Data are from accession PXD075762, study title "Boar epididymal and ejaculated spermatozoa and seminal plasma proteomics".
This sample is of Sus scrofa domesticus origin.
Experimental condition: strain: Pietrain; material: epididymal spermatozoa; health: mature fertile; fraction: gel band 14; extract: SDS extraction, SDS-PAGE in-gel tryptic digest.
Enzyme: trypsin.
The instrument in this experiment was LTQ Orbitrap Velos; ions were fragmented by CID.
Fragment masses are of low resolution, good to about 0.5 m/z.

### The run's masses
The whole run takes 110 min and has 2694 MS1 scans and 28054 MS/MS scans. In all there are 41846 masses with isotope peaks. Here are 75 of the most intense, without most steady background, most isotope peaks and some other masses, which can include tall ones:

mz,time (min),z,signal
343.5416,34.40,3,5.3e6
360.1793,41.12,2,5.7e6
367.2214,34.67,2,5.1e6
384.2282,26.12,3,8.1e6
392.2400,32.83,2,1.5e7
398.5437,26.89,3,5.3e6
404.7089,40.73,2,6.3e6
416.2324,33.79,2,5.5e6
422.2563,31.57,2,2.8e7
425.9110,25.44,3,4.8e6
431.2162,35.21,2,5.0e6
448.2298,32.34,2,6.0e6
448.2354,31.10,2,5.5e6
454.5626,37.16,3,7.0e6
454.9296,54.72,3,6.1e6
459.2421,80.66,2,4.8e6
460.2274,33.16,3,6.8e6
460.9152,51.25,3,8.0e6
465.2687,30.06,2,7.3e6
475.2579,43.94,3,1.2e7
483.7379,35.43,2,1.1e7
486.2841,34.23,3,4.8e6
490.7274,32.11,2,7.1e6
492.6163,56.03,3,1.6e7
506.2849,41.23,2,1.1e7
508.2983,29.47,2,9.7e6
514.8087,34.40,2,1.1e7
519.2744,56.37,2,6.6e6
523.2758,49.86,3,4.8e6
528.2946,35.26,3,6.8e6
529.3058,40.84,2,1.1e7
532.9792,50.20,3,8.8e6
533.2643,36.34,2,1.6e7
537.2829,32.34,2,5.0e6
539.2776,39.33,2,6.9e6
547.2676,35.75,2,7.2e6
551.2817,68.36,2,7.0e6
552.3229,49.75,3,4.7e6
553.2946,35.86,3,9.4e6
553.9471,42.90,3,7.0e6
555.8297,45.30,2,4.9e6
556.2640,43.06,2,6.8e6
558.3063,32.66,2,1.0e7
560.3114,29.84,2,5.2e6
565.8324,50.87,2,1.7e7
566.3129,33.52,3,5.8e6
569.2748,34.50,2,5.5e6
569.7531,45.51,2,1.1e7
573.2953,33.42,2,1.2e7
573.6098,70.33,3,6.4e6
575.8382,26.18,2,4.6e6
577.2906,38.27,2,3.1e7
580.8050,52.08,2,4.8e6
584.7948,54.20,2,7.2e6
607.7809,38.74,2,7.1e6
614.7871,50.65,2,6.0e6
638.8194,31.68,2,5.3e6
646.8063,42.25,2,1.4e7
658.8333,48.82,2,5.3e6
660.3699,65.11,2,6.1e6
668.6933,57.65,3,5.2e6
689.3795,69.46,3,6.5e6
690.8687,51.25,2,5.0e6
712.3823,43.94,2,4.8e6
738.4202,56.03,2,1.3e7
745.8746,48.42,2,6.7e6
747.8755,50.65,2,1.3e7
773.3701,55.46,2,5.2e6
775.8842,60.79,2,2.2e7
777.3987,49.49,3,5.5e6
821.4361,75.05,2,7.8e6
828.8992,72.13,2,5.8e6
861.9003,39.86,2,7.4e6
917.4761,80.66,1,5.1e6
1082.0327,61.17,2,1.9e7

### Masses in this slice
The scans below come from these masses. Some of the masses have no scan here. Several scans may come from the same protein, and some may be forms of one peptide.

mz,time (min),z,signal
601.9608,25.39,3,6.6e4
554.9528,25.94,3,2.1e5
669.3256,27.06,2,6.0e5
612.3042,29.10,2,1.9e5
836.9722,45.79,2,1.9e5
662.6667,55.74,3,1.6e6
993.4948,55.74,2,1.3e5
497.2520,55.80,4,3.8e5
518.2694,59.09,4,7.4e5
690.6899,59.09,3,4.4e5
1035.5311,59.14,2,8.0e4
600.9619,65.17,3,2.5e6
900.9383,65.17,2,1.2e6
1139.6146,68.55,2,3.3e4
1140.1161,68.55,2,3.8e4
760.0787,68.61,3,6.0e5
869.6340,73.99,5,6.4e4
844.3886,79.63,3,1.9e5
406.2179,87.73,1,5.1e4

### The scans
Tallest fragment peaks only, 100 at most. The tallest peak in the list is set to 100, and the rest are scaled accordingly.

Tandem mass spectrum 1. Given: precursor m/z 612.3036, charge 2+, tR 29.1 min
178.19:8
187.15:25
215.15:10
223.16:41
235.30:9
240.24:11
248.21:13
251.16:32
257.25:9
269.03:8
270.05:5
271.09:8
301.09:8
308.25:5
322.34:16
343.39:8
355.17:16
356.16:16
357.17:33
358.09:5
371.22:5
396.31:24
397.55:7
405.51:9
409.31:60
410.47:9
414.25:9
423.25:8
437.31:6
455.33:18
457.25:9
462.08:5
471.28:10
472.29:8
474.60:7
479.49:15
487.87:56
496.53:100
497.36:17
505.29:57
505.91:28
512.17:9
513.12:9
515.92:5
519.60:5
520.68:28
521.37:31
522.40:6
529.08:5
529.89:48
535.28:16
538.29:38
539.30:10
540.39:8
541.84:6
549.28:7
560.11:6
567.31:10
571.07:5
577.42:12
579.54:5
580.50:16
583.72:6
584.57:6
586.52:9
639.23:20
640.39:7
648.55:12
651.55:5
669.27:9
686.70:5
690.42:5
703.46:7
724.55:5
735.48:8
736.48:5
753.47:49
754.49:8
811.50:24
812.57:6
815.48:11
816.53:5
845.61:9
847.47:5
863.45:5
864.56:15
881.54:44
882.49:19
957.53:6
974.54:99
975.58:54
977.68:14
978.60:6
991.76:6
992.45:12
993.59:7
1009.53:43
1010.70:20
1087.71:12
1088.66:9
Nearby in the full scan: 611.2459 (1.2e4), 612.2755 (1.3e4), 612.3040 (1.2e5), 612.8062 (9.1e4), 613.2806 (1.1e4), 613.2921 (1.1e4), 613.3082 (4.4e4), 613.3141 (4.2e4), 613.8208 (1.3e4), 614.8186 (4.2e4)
Sequence: TLQQNTESRF (almost certain, 99%)
Matched peaks:
409.31 y3
505.29 y8++
753.47 y6
529.89 b9++
881.54 y7
1009.53 y8
538.29 y4
187.15 a2
639.23 y5
1010.70 y8 M+1
882.49 y7 M+1
322.34 y2
815.48 b7
471.28 b4
539.30 y4 M+1
567.31 b5-H2O
215.15 b2
410.47 y3 M+1
343.39 b3
754.49 y6 M+1
735.48 y6-H2O
640.39 y5 M+1
863.45 y7-H2O
816.53 b7 M+1

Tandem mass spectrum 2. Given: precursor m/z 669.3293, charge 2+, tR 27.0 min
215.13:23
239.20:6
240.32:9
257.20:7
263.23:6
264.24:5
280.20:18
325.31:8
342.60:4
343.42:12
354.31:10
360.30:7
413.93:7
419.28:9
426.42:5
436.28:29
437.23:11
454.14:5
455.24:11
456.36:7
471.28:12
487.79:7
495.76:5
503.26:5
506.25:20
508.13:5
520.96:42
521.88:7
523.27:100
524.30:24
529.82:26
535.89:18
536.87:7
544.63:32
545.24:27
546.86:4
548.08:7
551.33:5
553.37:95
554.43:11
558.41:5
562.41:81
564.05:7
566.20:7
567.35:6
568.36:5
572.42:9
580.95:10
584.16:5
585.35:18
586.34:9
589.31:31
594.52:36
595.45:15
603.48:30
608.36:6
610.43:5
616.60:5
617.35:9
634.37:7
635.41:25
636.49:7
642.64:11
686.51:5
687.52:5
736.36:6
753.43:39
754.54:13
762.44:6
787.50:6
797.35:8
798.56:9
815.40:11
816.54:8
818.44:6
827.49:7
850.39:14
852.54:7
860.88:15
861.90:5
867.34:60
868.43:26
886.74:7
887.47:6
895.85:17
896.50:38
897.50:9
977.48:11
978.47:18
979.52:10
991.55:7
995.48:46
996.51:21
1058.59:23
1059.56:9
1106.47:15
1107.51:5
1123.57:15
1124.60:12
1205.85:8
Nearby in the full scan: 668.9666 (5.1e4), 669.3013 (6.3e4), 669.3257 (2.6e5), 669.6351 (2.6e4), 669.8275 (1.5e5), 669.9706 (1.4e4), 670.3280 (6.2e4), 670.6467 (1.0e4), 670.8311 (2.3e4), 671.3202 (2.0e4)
Compared with scan 1, this peptide measures about 114.05 Da heavier. The peaks in common include scan 1's b2, b4, b7 and b9++. Moved by the same mass: that scan's y2 to 436.28 (y3 here), y3 to 523.27 (y4 here), y5 to 753.43 (y6 here), y6 to 867.34 (y7 here), y7 to 995.48 (y8 here).
Sequence: TLQQNTESRFN (highly likely, 90%)
Matched peaks:
523.27 y4
562.41 y9++
867.34 y7
995.48 y8
753.43 y6
603.48 b10++
436.28 y3
529.82 b9++
868.43 y7 M+1
524.30 y4 M+1
1058.59 b9
215.13 b2
996.51 y8 M+1
506.25 y4-NH3
978.47 y8-NH3
280.20 y2
585.35 b5
1106.47 y9-NH3
1123.57 y9
850.39 y7-NH3
754.54 y6 M+1
471.28 b4
1124.60 y9 M+1
977.48 y8-H2O
437.23 y3 M+1
815.40 b7
979.52 y8-NH3 M+1
1059.56 b9 M+1
419.28 y3-NH3
586.34 b5 M+1
797.35 b7-H2O
325.31 b3-H2O
634.37 y5-H2O
263.23 y2-NH3
736.36 y6-NH3
1107.51 y9-NH3 M+1
686.51 b6

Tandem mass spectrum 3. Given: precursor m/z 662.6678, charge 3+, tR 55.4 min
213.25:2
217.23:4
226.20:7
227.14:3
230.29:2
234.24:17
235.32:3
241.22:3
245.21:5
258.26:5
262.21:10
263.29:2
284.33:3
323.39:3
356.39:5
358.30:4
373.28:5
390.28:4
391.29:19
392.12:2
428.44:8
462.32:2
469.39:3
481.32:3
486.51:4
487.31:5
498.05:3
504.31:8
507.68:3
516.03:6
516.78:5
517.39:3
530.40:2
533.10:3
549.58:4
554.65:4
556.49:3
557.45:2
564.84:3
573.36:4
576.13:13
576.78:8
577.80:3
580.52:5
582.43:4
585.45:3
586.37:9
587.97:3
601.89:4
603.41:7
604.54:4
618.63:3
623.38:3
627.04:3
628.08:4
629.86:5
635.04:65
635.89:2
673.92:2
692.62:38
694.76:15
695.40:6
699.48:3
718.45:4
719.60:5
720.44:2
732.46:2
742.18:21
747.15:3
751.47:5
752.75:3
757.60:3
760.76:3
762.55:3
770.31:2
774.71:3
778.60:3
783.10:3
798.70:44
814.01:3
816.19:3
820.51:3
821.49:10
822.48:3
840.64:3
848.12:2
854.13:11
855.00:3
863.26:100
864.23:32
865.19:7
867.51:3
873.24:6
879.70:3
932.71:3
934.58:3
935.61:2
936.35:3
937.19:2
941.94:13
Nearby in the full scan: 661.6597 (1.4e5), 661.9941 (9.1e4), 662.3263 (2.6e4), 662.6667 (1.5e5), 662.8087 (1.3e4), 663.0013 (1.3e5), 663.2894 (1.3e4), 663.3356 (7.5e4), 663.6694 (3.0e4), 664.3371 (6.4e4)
Sequence: NFELVDPSFQWHGPKGK (almost certain, 99%)
Matched peaks:
863.26 y15++
635.04 y11++
798.70 y14++
692.62 y12++
742.18 y13++ or b12-H2O++
391.29 b3
234.24 a2
854.13 y15-H2O++
262.21 b2
586.37 y10++ or b5-NH3
504.31 b4
603.41 b5
718.45 b6
604.54 b5 M+1
623.38 y6
392.12 b3 M+1

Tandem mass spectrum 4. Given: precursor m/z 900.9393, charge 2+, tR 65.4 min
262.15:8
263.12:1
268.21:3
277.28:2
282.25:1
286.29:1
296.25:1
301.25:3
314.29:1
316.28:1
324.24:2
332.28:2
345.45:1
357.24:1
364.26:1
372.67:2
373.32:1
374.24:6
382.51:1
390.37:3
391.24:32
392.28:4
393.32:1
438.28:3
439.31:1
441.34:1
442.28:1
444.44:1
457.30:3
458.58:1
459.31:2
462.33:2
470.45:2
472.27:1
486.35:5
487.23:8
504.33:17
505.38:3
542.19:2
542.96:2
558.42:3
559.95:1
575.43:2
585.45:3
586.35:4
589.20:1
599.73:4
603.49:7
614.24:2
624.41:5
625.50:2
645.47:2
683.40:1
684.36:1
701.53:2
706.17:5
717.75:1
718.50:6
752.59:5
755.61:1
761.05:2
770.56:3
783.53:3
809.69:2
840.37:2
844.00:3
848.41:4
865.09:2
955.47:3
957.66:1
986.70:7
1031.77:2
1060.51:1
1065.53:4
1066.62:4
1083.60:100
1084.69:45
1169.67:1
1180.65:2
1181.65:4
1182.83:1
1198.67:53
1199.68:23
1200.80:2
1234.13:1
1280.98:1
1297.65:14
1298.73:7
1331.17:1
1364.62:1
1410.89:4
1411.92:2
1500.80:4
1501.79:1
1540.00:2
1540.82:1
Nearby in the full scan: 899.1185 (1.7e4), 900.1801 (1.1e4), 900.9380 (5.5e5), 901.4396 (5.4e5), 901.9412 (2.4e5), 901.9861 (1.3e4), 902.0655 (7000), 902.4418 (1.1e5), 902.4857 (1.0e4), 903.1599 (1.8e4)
Relative to scan 3, this peptide measures about 185.12 Da lighter. The peaks in common include that scan's b2, b3, b4, b5 and b6. Moved by the same mass, divided by the ion's charge: that scan's y6 to 438.28 (y4 here), y14++ to 706.17 (y12++ here).
Sequence: NFELVDPSFQWHGPK (almost certain, 99%)
Matched peaks:
1083.60 y9
1198.67 y10
1084.69 y9 M+1
391.24 b3
1199.68 y10 M+1
504.33 b4
1297.65 y11
487.23 b4-NH3
262.15 b2
986.70 y8
603.49 b5
1298.73 y11 M+1
374.24 b3-NH3
718.50 b6
706.17 y12++
624.41 y5
752.59 y6
486.35 b4-H2O
1410.89 y12
1500.80 b12
392.28 b3 M+1
1181.65 y10-NH3
586.35 b5-NH3
1066.62 y9-NH3
1065.53 y9-H2O
505.38 b4 M+1
301.25 y3
585.45 b5-H2O
844.00 y14++
438.28 y4
1411.92 y12 M+1
701.53 b6-NH3
1031.77 b9-H2O
625.50 y5 M+1
1182.83 y10-NH3 M+1
1501.79 b12 M+1

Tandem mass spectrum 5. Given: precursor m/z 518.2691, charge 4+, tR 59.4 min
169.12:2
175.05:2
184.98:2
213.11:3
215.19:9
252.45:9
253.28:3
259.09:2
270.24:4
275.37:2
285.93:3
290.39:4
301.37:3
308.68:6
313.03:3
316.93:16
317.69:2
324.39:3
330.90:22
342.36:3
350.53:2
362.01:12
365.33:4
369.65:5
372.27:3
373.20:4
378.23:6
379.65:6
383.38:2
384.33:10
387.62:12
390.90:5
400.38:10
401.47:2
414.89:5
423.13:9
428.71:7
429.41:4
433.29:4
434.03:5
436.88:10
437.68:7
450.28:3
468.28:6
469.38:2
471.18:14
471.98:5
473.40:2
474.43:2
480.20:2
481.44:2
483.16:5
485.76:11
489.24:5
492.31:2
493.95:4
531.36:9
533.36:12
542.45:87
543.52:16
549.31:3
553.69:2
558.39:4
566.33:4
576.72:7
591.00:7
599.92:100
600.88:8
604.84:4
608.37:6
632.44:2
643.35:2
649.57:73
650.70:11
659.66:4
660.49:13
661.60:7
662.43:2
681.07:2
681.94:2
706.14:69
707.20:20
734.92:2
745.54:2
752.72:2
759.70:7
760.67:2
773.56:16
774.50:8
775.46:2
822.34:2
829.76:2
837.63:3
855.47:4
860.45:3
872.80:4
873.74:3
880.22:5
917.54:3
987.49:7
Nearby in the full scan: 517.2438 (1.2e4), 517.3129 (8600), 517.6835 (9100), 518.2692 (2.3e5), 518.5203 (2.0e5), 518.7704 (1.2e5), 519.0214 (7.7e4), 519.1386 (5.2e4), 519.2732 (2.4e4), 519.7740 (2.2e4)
Compared with scan 4, the neutral mass is about 269.18 Da heavier. Recurring here: scan 4's y3 and y12++. Shifted by that mass: that scan's b2 to 531.36 (b4 here), b3 to 660.49 (b5 here), b4 to 773.56 (b6 here), b6 to 987.49 (b8 here).
Sequence: LRNFELVDPSFQWHGPK (almost certain, 99%)
Matched peaks:
599.92 y10++
542.45 y9++
649.57 y11++
706.14 y12++
330.90 b5++
773.56 b6
471.18 y12+++
660.49 b5
387.62 b6++
533.36 y9-H2O++
362.01 y9+++
400.38 y10+++
384.33 b3
436.88 b7++
531.36 b4
774.50 b6 M+1
987.49 b8
661.60 b5 M+1
270.24 b2
301.37 y3

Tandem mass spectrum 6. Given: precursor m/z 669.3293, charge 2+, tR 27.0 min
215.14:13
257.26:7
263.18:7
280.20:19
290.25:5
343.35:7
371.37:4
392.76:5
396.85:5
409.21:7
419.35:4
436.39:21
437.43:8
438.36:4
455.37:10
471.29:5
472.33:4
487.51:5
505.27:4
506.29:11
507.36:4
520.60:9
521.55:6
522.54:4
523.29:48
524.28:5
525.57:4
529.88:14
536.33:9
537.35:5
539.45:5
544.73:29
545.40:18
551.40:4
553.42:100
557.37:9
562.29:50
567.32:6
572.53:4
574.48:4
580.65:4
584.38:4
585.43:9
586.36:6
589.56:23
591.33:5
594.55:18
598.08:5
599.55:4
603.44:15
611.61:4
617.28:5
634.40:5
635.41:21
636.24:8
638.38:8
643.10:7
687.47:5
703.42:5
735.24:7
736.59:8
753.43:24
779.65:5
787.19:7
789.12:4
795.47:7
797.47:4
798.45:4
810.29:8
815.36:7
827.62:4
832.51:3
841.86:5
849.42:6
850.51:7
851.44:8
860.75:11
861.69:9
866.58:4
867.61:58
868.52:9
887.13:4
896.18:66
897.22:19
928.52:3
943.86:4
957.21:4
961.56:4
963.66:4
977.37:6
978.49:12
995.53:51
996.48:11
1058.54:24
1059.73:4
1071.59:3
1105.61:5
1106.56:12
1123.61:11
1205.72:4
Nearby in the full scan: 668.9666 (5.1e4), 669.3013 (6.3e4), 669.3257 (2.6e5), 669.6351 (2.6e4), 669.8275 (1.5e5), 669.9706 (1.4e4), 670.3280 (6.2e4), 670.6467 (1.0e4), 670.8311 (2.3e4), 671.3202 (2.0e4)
The same precursor as scan 2 and at about the same time. Recurring here: that scan's y2, y3, y4, y6, y7, y8, y9 and y9++.
Sequence: TLQQNTESRFN (highly likely, 90%)
Matched peaks:
553.42 y9-H2O++
867.61 y7
995.53 y8
562.29 y9++
523.29 y4
753.43 y6
1058.54 b9
635.41 y5-NH3
436.39 y3
280.20 y2
603.44 b10++
529.88 b9++
215.14 b2
978.49 y8-NH3
1106.56 y9-NH3
1123.61 y9
996.48 y8 M+1
506.29 y4-NH3
557.37 a5
868.52 y7 M+1
585.43 b5
437.43 y3 M+1
636.24 y5-NH3 M+1
343.35 b3
850.51 y7-NH3
263.18 y2-NH3
567.32 b5-H2O
849.42 y7-H2O
471.29 b4
634.40 y5-H2O
1105.61 y9-H2O
524.28 y4 M+1
1059.73 b9 M+1
507.36 y4-NH3 M+1
798.45 b7-NH3
419.35 y3-NH3
505.27 y4-H2O
797.47 b7-H2O
1205.72 b10

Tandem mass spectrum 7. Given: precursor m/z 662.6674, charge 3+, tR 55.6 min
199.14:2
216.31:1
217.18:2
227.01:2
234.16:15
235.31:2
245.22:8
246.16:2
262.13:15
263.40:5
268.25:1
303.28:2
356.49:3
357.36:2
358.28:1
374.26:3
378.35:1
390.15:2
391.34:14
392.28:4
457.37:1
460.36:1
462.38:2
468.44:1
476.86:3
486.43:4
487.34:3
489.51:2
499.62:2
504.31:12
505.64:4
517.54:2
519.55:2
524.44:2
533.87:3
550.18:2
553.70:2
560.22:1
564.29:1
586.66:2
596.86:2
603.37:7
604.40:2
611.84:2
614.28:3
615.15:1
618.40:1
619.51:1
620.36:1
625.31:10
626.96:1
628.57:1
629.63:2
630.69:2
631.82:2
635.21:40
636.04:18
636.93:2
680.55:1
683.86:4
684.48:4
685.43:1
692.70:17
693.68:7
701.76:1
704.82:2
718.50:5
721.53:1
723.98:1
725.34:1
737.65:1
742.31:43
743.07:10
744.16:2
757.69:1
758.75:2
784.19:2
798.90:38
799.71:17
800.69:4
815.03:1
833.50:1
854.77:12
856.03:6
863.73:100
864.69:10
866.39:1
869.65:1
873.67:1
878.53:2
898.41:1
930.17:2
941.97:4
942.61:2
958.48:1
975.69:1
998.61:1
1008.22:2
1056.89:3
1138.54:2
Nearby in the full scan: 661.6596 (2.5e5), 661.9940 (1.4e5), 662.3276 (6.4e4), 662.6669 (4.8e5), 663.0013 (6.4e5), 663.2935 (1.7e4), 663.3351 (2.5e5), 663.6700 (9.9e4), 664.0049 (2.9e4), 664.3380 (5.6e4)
The same precursor as scan 3 and at about the same time. Recurring here: scan 3's b2, b4, b5, b6, y11++, y12++ and y14++.
Sequence: NFELVDPSFQWHGPKGK (highly likely, 90%)
Matched peaks:
742.31 y13++
635.21 y11++
798.90 y14++
692.70 y12++
234.16 a2
262.13 b2
391.34 b3 or y10+++
854.77 y15-NH3++
504.31 b4
245.22 b2-NH3
603.37 b5
718.50 b6
486.43 y5
374.26 b3-NH3
604.40 b5 M+1

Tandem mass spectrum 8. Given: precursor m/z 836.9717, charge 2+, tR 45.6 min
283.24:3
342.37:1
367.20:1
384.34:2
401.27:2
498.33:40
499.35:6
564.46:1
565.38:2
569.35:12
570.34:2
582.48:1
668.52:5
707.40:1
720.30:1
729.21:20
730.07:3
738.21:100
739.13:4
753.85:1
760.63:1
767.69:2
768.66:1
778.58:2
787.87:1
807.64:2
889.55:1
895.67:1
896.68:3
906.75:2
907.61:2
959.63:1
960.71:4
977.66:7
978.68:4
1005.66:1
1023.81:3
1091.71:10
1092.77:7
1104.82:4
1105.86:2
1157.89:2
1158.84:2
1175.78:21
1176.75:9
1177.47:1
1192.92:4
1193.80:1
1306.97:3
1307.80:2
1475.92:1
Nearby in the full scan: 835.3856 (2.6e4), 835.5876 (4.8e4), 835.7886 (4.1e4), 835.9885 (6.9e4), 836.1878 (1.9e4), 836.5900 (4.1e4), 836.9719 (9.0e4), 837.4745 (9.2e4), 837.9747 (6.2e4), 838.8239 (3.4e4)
Sequence: VVPANTPVQVVAPPER (almost certain, 99%)
Matched peaks:
738.21 y14++
498.33 y4
1175.78 b12
729.21 y14-H2O++
569.35 y5
1091.71 y10
1176.75 b12 M+1
1092.77 y10 M+1
499.35 y4 M+1
668.52 y6
1192.92 y11
1104.82 b11
1306.97 y12
570.34 y5 M+1
1105.86 b11 M+1
767.69 y7
1307.80 y12 M+1
906.75 b9
565.38 b6-NH3
1157.89 b12-H2O
778.58 b8
907.61 b9 M+1
1005.66 b10
1193.80 y11 M+1
768.66 y7 M+1

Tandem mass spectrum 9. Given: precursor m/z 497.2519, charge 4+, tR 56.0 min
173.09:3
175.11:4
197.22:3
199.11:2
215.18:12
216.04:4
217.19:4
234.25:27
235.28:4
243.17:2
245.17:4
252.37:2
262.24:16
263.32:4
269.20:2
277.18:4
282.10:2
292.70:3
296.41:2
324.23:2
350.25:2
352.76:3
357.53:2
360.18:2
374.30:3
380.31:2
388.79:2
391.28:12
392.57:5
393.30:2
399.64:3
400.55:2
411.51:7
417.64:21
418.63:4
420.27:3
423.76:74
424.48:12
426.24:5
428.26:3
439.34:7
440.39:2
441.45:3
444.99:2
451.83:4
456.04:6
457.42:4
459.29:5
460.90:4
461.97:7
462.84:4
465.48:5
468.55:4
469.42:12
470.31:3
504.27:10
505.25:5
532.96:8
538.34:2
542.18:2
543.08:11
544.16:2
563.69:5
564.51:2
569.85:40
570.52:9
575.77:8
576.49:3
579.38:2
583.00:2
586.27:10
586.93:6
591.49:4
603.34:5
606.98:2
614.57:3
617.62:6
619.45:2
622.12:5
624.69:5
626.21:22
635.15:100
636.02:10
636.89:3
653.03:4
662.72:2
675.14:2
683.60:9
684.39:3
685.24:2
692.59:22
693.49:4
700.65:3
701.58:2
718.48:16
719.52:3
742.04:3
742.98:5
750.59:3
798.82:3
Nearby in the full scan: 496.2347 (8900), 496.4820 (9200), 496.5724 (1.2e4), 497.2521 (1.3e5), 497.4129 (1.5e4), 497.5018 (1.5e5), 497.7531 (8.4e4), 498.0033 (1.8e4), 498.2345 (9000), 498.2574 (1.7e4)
Same neutral mass as scan 7, at another charge and at about the same time. The peaks in common include scan 7's b2, b4, b5, b6, y11++ and y12++.
Sequence: NFELVDPSFQWHGPKGK (almost certain, 99%)
Matched peaks:
635.15 y11++
423.76 y11+++
569.85 y15-H2O+++
234.25 a2
692.59 y12++
718.48 b6
262.24 b2
215.18 y4++
391.28 b3
469.42 y8++ or y5-NH3
543.08 y9++
504.27 b4
586.27 y10++ or b5-NH3
683.60 y12-H2O++
603.34 b5
505.25 b4 M+1
719.52 b6 M+1

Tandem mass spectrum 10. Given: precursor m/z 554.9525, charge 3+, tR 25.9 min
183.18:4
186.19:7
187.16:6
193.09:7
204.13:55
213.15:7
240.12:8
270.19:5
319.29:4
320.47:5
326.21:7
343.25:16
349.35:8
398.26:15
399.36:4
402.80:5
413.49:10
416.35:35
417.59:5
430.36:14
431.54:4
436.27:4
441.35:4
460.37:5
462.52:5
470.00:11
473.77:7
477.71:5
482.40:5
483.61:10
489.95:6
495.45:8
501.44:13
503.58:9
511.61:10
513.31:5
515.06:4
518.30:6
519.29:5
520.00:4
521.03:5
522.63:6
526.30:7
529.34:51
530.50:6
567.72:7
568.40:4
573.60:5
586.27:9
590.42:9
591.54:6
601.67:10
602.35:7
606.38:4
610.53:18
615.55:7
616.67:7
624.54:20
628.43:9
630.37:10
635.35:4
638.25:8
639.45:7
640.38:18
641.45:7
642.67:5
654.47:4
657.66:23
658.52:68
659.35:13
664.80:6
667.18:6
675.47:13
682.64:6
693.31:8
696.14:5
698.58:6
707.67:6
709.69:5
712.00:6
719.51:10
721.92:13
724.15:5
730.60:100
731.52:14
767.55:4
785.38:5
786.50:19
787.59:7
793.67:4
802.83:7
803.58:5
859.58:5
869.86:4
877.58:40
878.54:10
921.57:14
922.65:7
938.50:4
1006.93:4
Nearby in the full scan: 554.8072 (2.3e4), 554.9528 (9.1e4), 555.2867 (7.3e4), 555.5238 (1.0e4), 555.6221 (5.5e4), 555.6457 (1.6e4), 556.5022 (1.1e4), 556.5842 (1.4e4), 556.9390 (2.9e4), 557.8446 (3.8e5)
Sequence: RADSVEKGYQLPDGK (almost certain, 99%)
Matched peaks:
730.60 b13++
658.52 b6
204.13 y2
529.34 b5 or y5
877.58 y8
416.35 y4
624.54 b11++
786.50 b7
640.38 b6-H2O or y6-NH3
343.25 b3
398.26 y4-H2O
430.36 b4 or y8-H2O++
659.35 b6 M+1
413.49 b8-H2O++
878.54 y8 M+1
503.58 y9++
326.21 b3-NH3
787.59 b7 M+1
186.19 y2-H2O
319.29 y3

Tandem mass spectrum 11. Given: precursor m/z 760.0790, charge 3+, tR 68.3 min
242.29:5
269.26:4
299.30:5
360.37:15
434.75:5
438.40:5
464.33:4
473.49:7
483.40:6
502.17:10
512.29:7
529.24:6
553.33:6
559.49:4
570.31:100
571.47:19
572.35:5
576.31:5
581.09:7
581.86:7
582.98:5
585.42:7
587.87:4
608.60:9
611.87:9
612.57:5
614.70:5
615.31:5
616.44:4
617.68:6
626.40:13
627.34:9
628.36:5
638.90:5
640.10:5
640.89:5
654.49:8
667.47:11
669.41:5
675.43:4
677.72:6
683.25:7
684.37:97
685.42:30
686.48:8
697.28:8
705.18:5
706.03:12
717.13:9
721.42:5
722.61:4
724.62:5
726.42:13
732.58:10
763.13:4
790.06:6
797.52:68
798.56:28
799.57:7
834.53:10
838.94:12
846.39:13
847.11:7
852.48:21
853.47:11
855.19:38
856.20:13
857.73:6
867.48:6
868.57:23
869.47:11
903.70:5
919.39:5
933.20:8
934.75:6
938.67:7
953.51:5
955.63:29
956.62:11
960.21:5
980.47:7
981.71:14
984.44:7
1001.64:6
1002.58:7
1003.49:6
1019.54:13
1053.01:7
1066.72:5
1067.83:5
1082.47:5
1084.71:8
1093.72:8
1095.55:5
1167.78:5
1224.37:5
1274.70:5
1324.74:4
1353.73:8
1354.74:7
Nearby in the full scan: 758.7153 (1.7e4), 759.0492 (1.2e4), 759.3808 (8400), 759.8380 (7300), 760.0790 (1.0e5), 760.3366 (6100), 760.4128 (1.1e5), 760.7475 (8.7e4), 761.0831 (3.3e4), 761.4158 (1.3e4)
Sequence: LKPC[+57.0215]DGPVLITESALNPLANR (almost certain, 99%)
Matched peaks:
570.31 y5
684.37 y6
797.52 y7
855.19 b16++
685.42 y6 M+1
955.63 y9
798.56 y7 M+1
868.57 y8
571.47 y5 M+1
360.37 y3
846.39 b16-H2O++ or b16-NH3++
706.03 b13++
869.47 y8 M+1
956.62 y9 M+1
667.47 y6-NH3
732.58 b14-H2O++
1084.71 y10
1093.72 b10
473.49 y4
980.47 b9
867.48 b8
960.21 b18++
903.70 b17++
242.29 b2

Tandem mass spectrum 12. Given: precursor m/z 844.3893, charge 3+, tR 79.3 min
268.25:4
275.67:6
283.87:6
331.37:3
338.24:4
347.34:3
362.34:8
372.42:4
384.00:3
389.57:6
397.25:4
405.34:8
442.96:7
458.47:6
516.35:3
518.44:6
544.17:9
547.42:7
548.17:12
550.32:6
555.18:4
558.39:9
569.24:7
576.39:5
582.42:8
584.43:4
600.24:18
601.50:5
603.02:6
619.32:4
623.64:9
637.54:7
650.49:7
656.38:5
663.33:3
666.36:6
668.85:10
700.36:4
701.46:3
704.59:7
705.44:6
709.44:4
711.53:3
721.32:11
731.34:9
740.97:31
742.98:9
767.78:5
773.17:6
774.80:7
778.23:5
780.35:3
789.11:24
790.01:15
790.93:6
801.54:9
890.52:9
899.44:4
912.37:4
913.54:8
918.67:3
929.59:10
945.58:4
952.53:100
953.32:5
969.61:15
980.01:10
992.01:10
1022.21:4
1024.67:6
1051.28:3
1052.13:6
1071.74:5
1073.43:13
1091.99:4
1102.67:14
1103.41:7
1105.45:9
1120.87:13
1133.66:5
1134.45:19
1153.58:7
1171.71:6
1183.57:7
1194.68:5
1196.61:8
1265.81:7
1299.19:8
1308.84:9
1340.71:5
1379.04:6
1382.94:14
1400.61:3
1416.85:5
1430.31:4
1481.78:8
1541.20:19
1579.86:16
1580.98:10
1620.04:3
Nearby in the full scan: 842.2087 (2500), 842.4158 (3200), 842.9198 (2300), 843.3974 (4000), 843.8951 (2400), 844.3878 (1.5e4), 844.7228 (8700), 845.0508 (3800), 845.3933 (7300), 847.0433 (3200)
Sequence: unidentified

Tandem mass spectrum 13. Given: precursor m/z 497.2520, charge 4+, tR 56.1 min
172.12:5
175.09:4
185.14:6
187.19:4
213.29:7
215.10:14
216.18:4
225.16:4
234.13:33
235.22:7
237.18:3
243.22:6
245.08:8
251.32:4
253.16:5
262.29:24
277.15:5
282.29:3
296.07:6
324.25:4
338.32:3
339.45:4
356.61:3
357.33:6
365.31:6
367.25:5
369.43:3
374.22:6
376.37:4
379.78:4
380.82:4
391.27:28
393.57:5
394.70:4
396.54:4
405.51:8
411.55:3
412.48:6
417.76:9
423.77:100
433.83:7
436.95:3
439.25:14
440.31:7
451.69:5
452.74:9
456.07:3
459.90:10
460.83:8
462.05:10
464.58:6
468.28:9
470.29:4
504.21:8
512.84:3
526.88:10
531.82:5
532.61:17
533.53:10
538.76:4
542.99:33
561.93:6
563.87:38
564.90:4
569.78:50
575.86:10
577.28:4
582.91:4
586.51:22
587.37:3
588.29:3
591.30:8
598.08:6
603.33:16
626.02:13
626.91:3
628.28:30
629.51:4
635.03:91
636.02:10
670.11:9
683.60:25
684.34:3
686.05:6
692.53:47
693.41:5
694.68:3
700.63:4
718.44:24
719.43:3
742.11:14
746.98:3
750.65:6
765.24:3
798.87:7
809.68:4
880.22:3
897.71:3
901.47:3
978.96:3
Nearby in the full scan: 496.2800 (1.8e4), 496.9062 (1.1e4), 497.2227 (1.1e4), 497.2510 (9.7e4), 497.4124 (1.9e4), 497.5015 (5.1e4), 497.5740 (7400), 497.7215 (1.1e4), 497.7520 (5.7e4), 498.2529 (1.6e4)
The same precursor as scan 9 and at about the same time. Shared peaks include scan 9's b3, b4, b5, b6, y9++, y11++, y11+++ and y12++.
Sequence: NFELVDPSFQWHGPKGK (almost certain, 99%)
Matched peaks:
423.77 y11+++
635.03 y11++
692.53 y12++
542.99 y9++
234.13 a2
391.27 b3
683.60 y12-H2O++
718.44 b6
262.29 b2
586.51 y10++
603.33 b5
742.11 y13++ or b12-H2O++
626.02 y11-H2O++
575.86 y15+++
462.05 y12+++
468.28 y5-H2O
504.21 b4
245.08 b2-NH3
405.51 y7++
719.43 b6 M+1

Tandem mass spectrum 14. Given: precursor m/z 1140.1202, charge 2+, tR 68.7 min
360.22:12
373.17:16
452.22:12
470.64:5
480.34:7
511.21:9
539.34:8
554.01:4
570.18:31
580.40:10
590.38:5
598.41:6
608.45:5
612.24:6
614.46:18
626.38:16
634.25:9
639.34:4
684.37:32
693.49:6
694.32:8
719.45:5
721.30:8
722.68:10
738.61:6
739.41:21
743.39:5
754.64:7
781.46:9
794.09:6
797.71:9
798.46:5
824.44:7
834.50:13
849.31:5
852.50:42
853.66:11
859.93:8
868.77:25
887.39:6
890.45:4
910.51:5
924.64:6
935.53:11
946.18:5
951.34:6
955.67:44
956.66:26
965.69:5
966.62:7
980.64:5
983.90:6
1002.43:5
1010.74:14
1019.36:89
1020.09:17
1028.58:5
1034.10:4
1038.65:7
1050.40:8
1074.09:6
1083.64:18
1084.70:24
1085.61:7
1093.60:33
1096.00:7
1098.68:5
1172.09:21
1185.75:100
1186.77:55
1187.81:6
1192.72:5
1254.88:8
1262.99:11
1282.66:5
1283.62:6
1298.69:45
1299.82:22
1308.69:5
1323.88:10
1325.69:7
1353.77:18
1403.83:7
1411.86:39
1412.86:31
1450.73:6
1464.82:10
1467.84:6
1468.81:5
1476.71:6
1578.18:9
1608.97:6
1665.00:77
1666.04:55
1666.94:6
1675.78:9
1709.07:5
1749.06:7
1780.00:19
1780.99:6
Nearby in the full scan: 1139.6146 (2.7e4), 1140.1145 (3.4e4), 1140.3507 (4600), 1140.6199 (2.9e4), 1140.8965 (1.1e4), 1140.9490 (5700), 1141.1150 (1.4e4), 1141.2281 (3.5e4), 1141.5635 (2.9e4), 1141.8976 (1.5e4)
Sequence: LKPC[+57.0215]DGPVLITESALNPLANR as its M+1 isotope (almost certain, 99%)
Matched peaks:
1185.75 y11
1019.36 y19++
1665.00 y16
1666.04 y16 M+1
1186.77 y11 M+1
1298.69 y12
955.67 y9
1411.86 y13
1093.60 b10
684.37 y6
570.18 y5
1412.86 y13 M+1
956.66 y9 M+1
868.77 y8
1084.70 y10
1299.82 y12 M+1
1780.00 y17
614.46 b5
360.22 y3
1323.88 b12
1464.82 b14-NH3
797.71 y7
1085.61 y10 M+1
1780.99 y17 M+1
980.64 b9
1709.07 b16

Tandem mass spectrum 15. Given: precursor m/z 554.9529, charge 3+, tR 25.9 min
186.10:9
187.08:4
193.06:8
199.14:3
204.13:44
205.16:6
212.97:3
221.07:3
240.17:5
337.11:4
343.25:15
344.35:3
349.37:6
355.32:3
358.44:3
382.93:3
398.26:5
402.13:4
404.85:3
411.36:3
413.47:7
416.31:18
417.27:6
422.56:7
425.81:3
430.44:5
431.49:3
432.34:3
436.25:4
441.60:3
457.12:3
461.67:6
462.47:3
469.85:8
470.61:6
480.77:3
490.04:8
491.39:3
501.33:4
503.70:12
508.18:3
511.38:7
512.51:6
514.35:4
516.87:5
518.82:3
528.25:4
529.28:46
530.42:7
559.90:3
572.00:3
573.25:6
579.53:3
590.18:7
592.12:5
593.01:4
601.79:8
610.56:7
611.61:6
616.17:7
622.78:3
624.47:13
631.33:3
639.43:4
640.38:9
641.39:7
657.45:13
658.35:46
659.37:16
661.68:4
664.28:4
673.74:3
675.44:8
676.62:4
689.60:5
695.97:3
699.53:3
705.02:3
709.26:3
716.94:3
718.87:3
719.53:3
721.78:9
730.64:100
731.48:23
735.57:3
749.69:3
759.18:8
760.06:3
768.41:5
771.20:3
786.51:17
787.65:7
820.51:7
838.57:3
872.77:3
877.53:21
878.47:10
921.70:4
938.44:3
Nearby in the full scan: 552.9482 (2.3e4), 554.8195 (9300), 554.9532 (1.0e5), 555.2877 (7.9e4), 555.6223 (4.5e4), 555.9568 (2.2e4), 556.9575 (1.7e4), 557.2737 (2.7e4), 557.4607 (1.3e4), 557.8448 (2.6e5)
Same precursor as scan 10 and at about the same time. Recurring here: scan 10's b3, b6, b7, b11++, b13++, y2, y4 and y8.
Sequence: RADSVEKGYQLPDGK (almost certain, 99%)
Matched peaks:
730.64 b13++
658.35 b6
529.28 y5 or b5
204.13 y2
877.53 y8
416.31 y4
786.51 b7
659.37 b6 M+1
343.25 b3
624.47 b11++
657.45 y6
503.70 b9++ or y9++
878.47 y8 M+1
640.38 b6-H2O or y6-NH3
186.10 y2-H2O
759.18 b14++
787.65 b7 M+1
820.51 y7
417.27 y4 M+1
639.43 y6-H2O

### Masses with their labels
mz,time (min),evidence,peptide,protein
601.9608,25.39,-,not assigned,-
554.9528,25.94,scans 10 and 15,RADSVEKGYQLPDGK,ACTRT3
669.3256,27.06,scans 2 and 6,TLQQNTESRFN,BAG2
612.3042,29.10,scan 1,TLQQNTESRF,BAG2
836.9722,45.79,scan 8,VVPANTPVQVVAPPER,ACTRT3
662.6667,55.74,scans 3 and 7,NFELVDPSFQWHGPKGK,ZPBP
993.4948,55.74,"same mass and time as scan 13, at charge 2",NFELVDPSFQWHGPKGK,ZPBP
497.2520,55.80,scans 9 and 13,NFELVDPSFQWHGPKGK,ZPBP
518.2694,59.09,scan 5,LRNFELVDPSFQWHGPK,ZPBP
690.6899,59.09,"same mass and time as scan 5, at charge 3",LRNFELVDPSFQWHGPK,ZPBP
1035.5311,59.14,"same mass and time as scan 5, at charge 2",LRNFELVDPSFQWHGPK,ZPBP
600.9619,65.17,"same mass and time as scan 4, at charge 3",NFELVDPSFQWHGPK,ZPBP
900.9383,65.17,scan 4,NFELVDPSFQWHGPK,ZPBP
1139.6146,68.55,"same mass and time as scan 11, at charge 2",LKPC[+57.0215]DGPVLITESALNPLANR,ACTRT3
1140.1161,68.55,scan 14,LKPC[+57.0215]DGPVLITESALNPLANR as its M+1 isotope,ACTRT3
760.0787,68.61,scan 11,LKPC[+57.0215]DGPVLITESALNPLANR,ACTRT3
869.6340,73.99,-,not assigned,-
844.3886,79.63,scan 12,not assigned,-
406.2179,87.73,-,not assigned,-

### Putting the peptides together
- Scans 1, 2 and 6: 2 peptides of BAG family molecular chaperone regulator 2 (BAG2, A0A287AV76). These scans cover residues 200-210 of its 210 residues.
- Scans 3, 4, 5, 7, 9 and 13: 3 peptides of Zona pellucida-binding protein 1 (ZPBP, Q29108). These scans cover residues 90-108 of its 350 residues.
- Scans 8, 10, 11, 14 and 15: 3 peptides of Actin related protein T3 (ACTRT3, A0A287BMQ2). These scans cover residues 118-138, 252-266 and 340-355 of its 395 residues.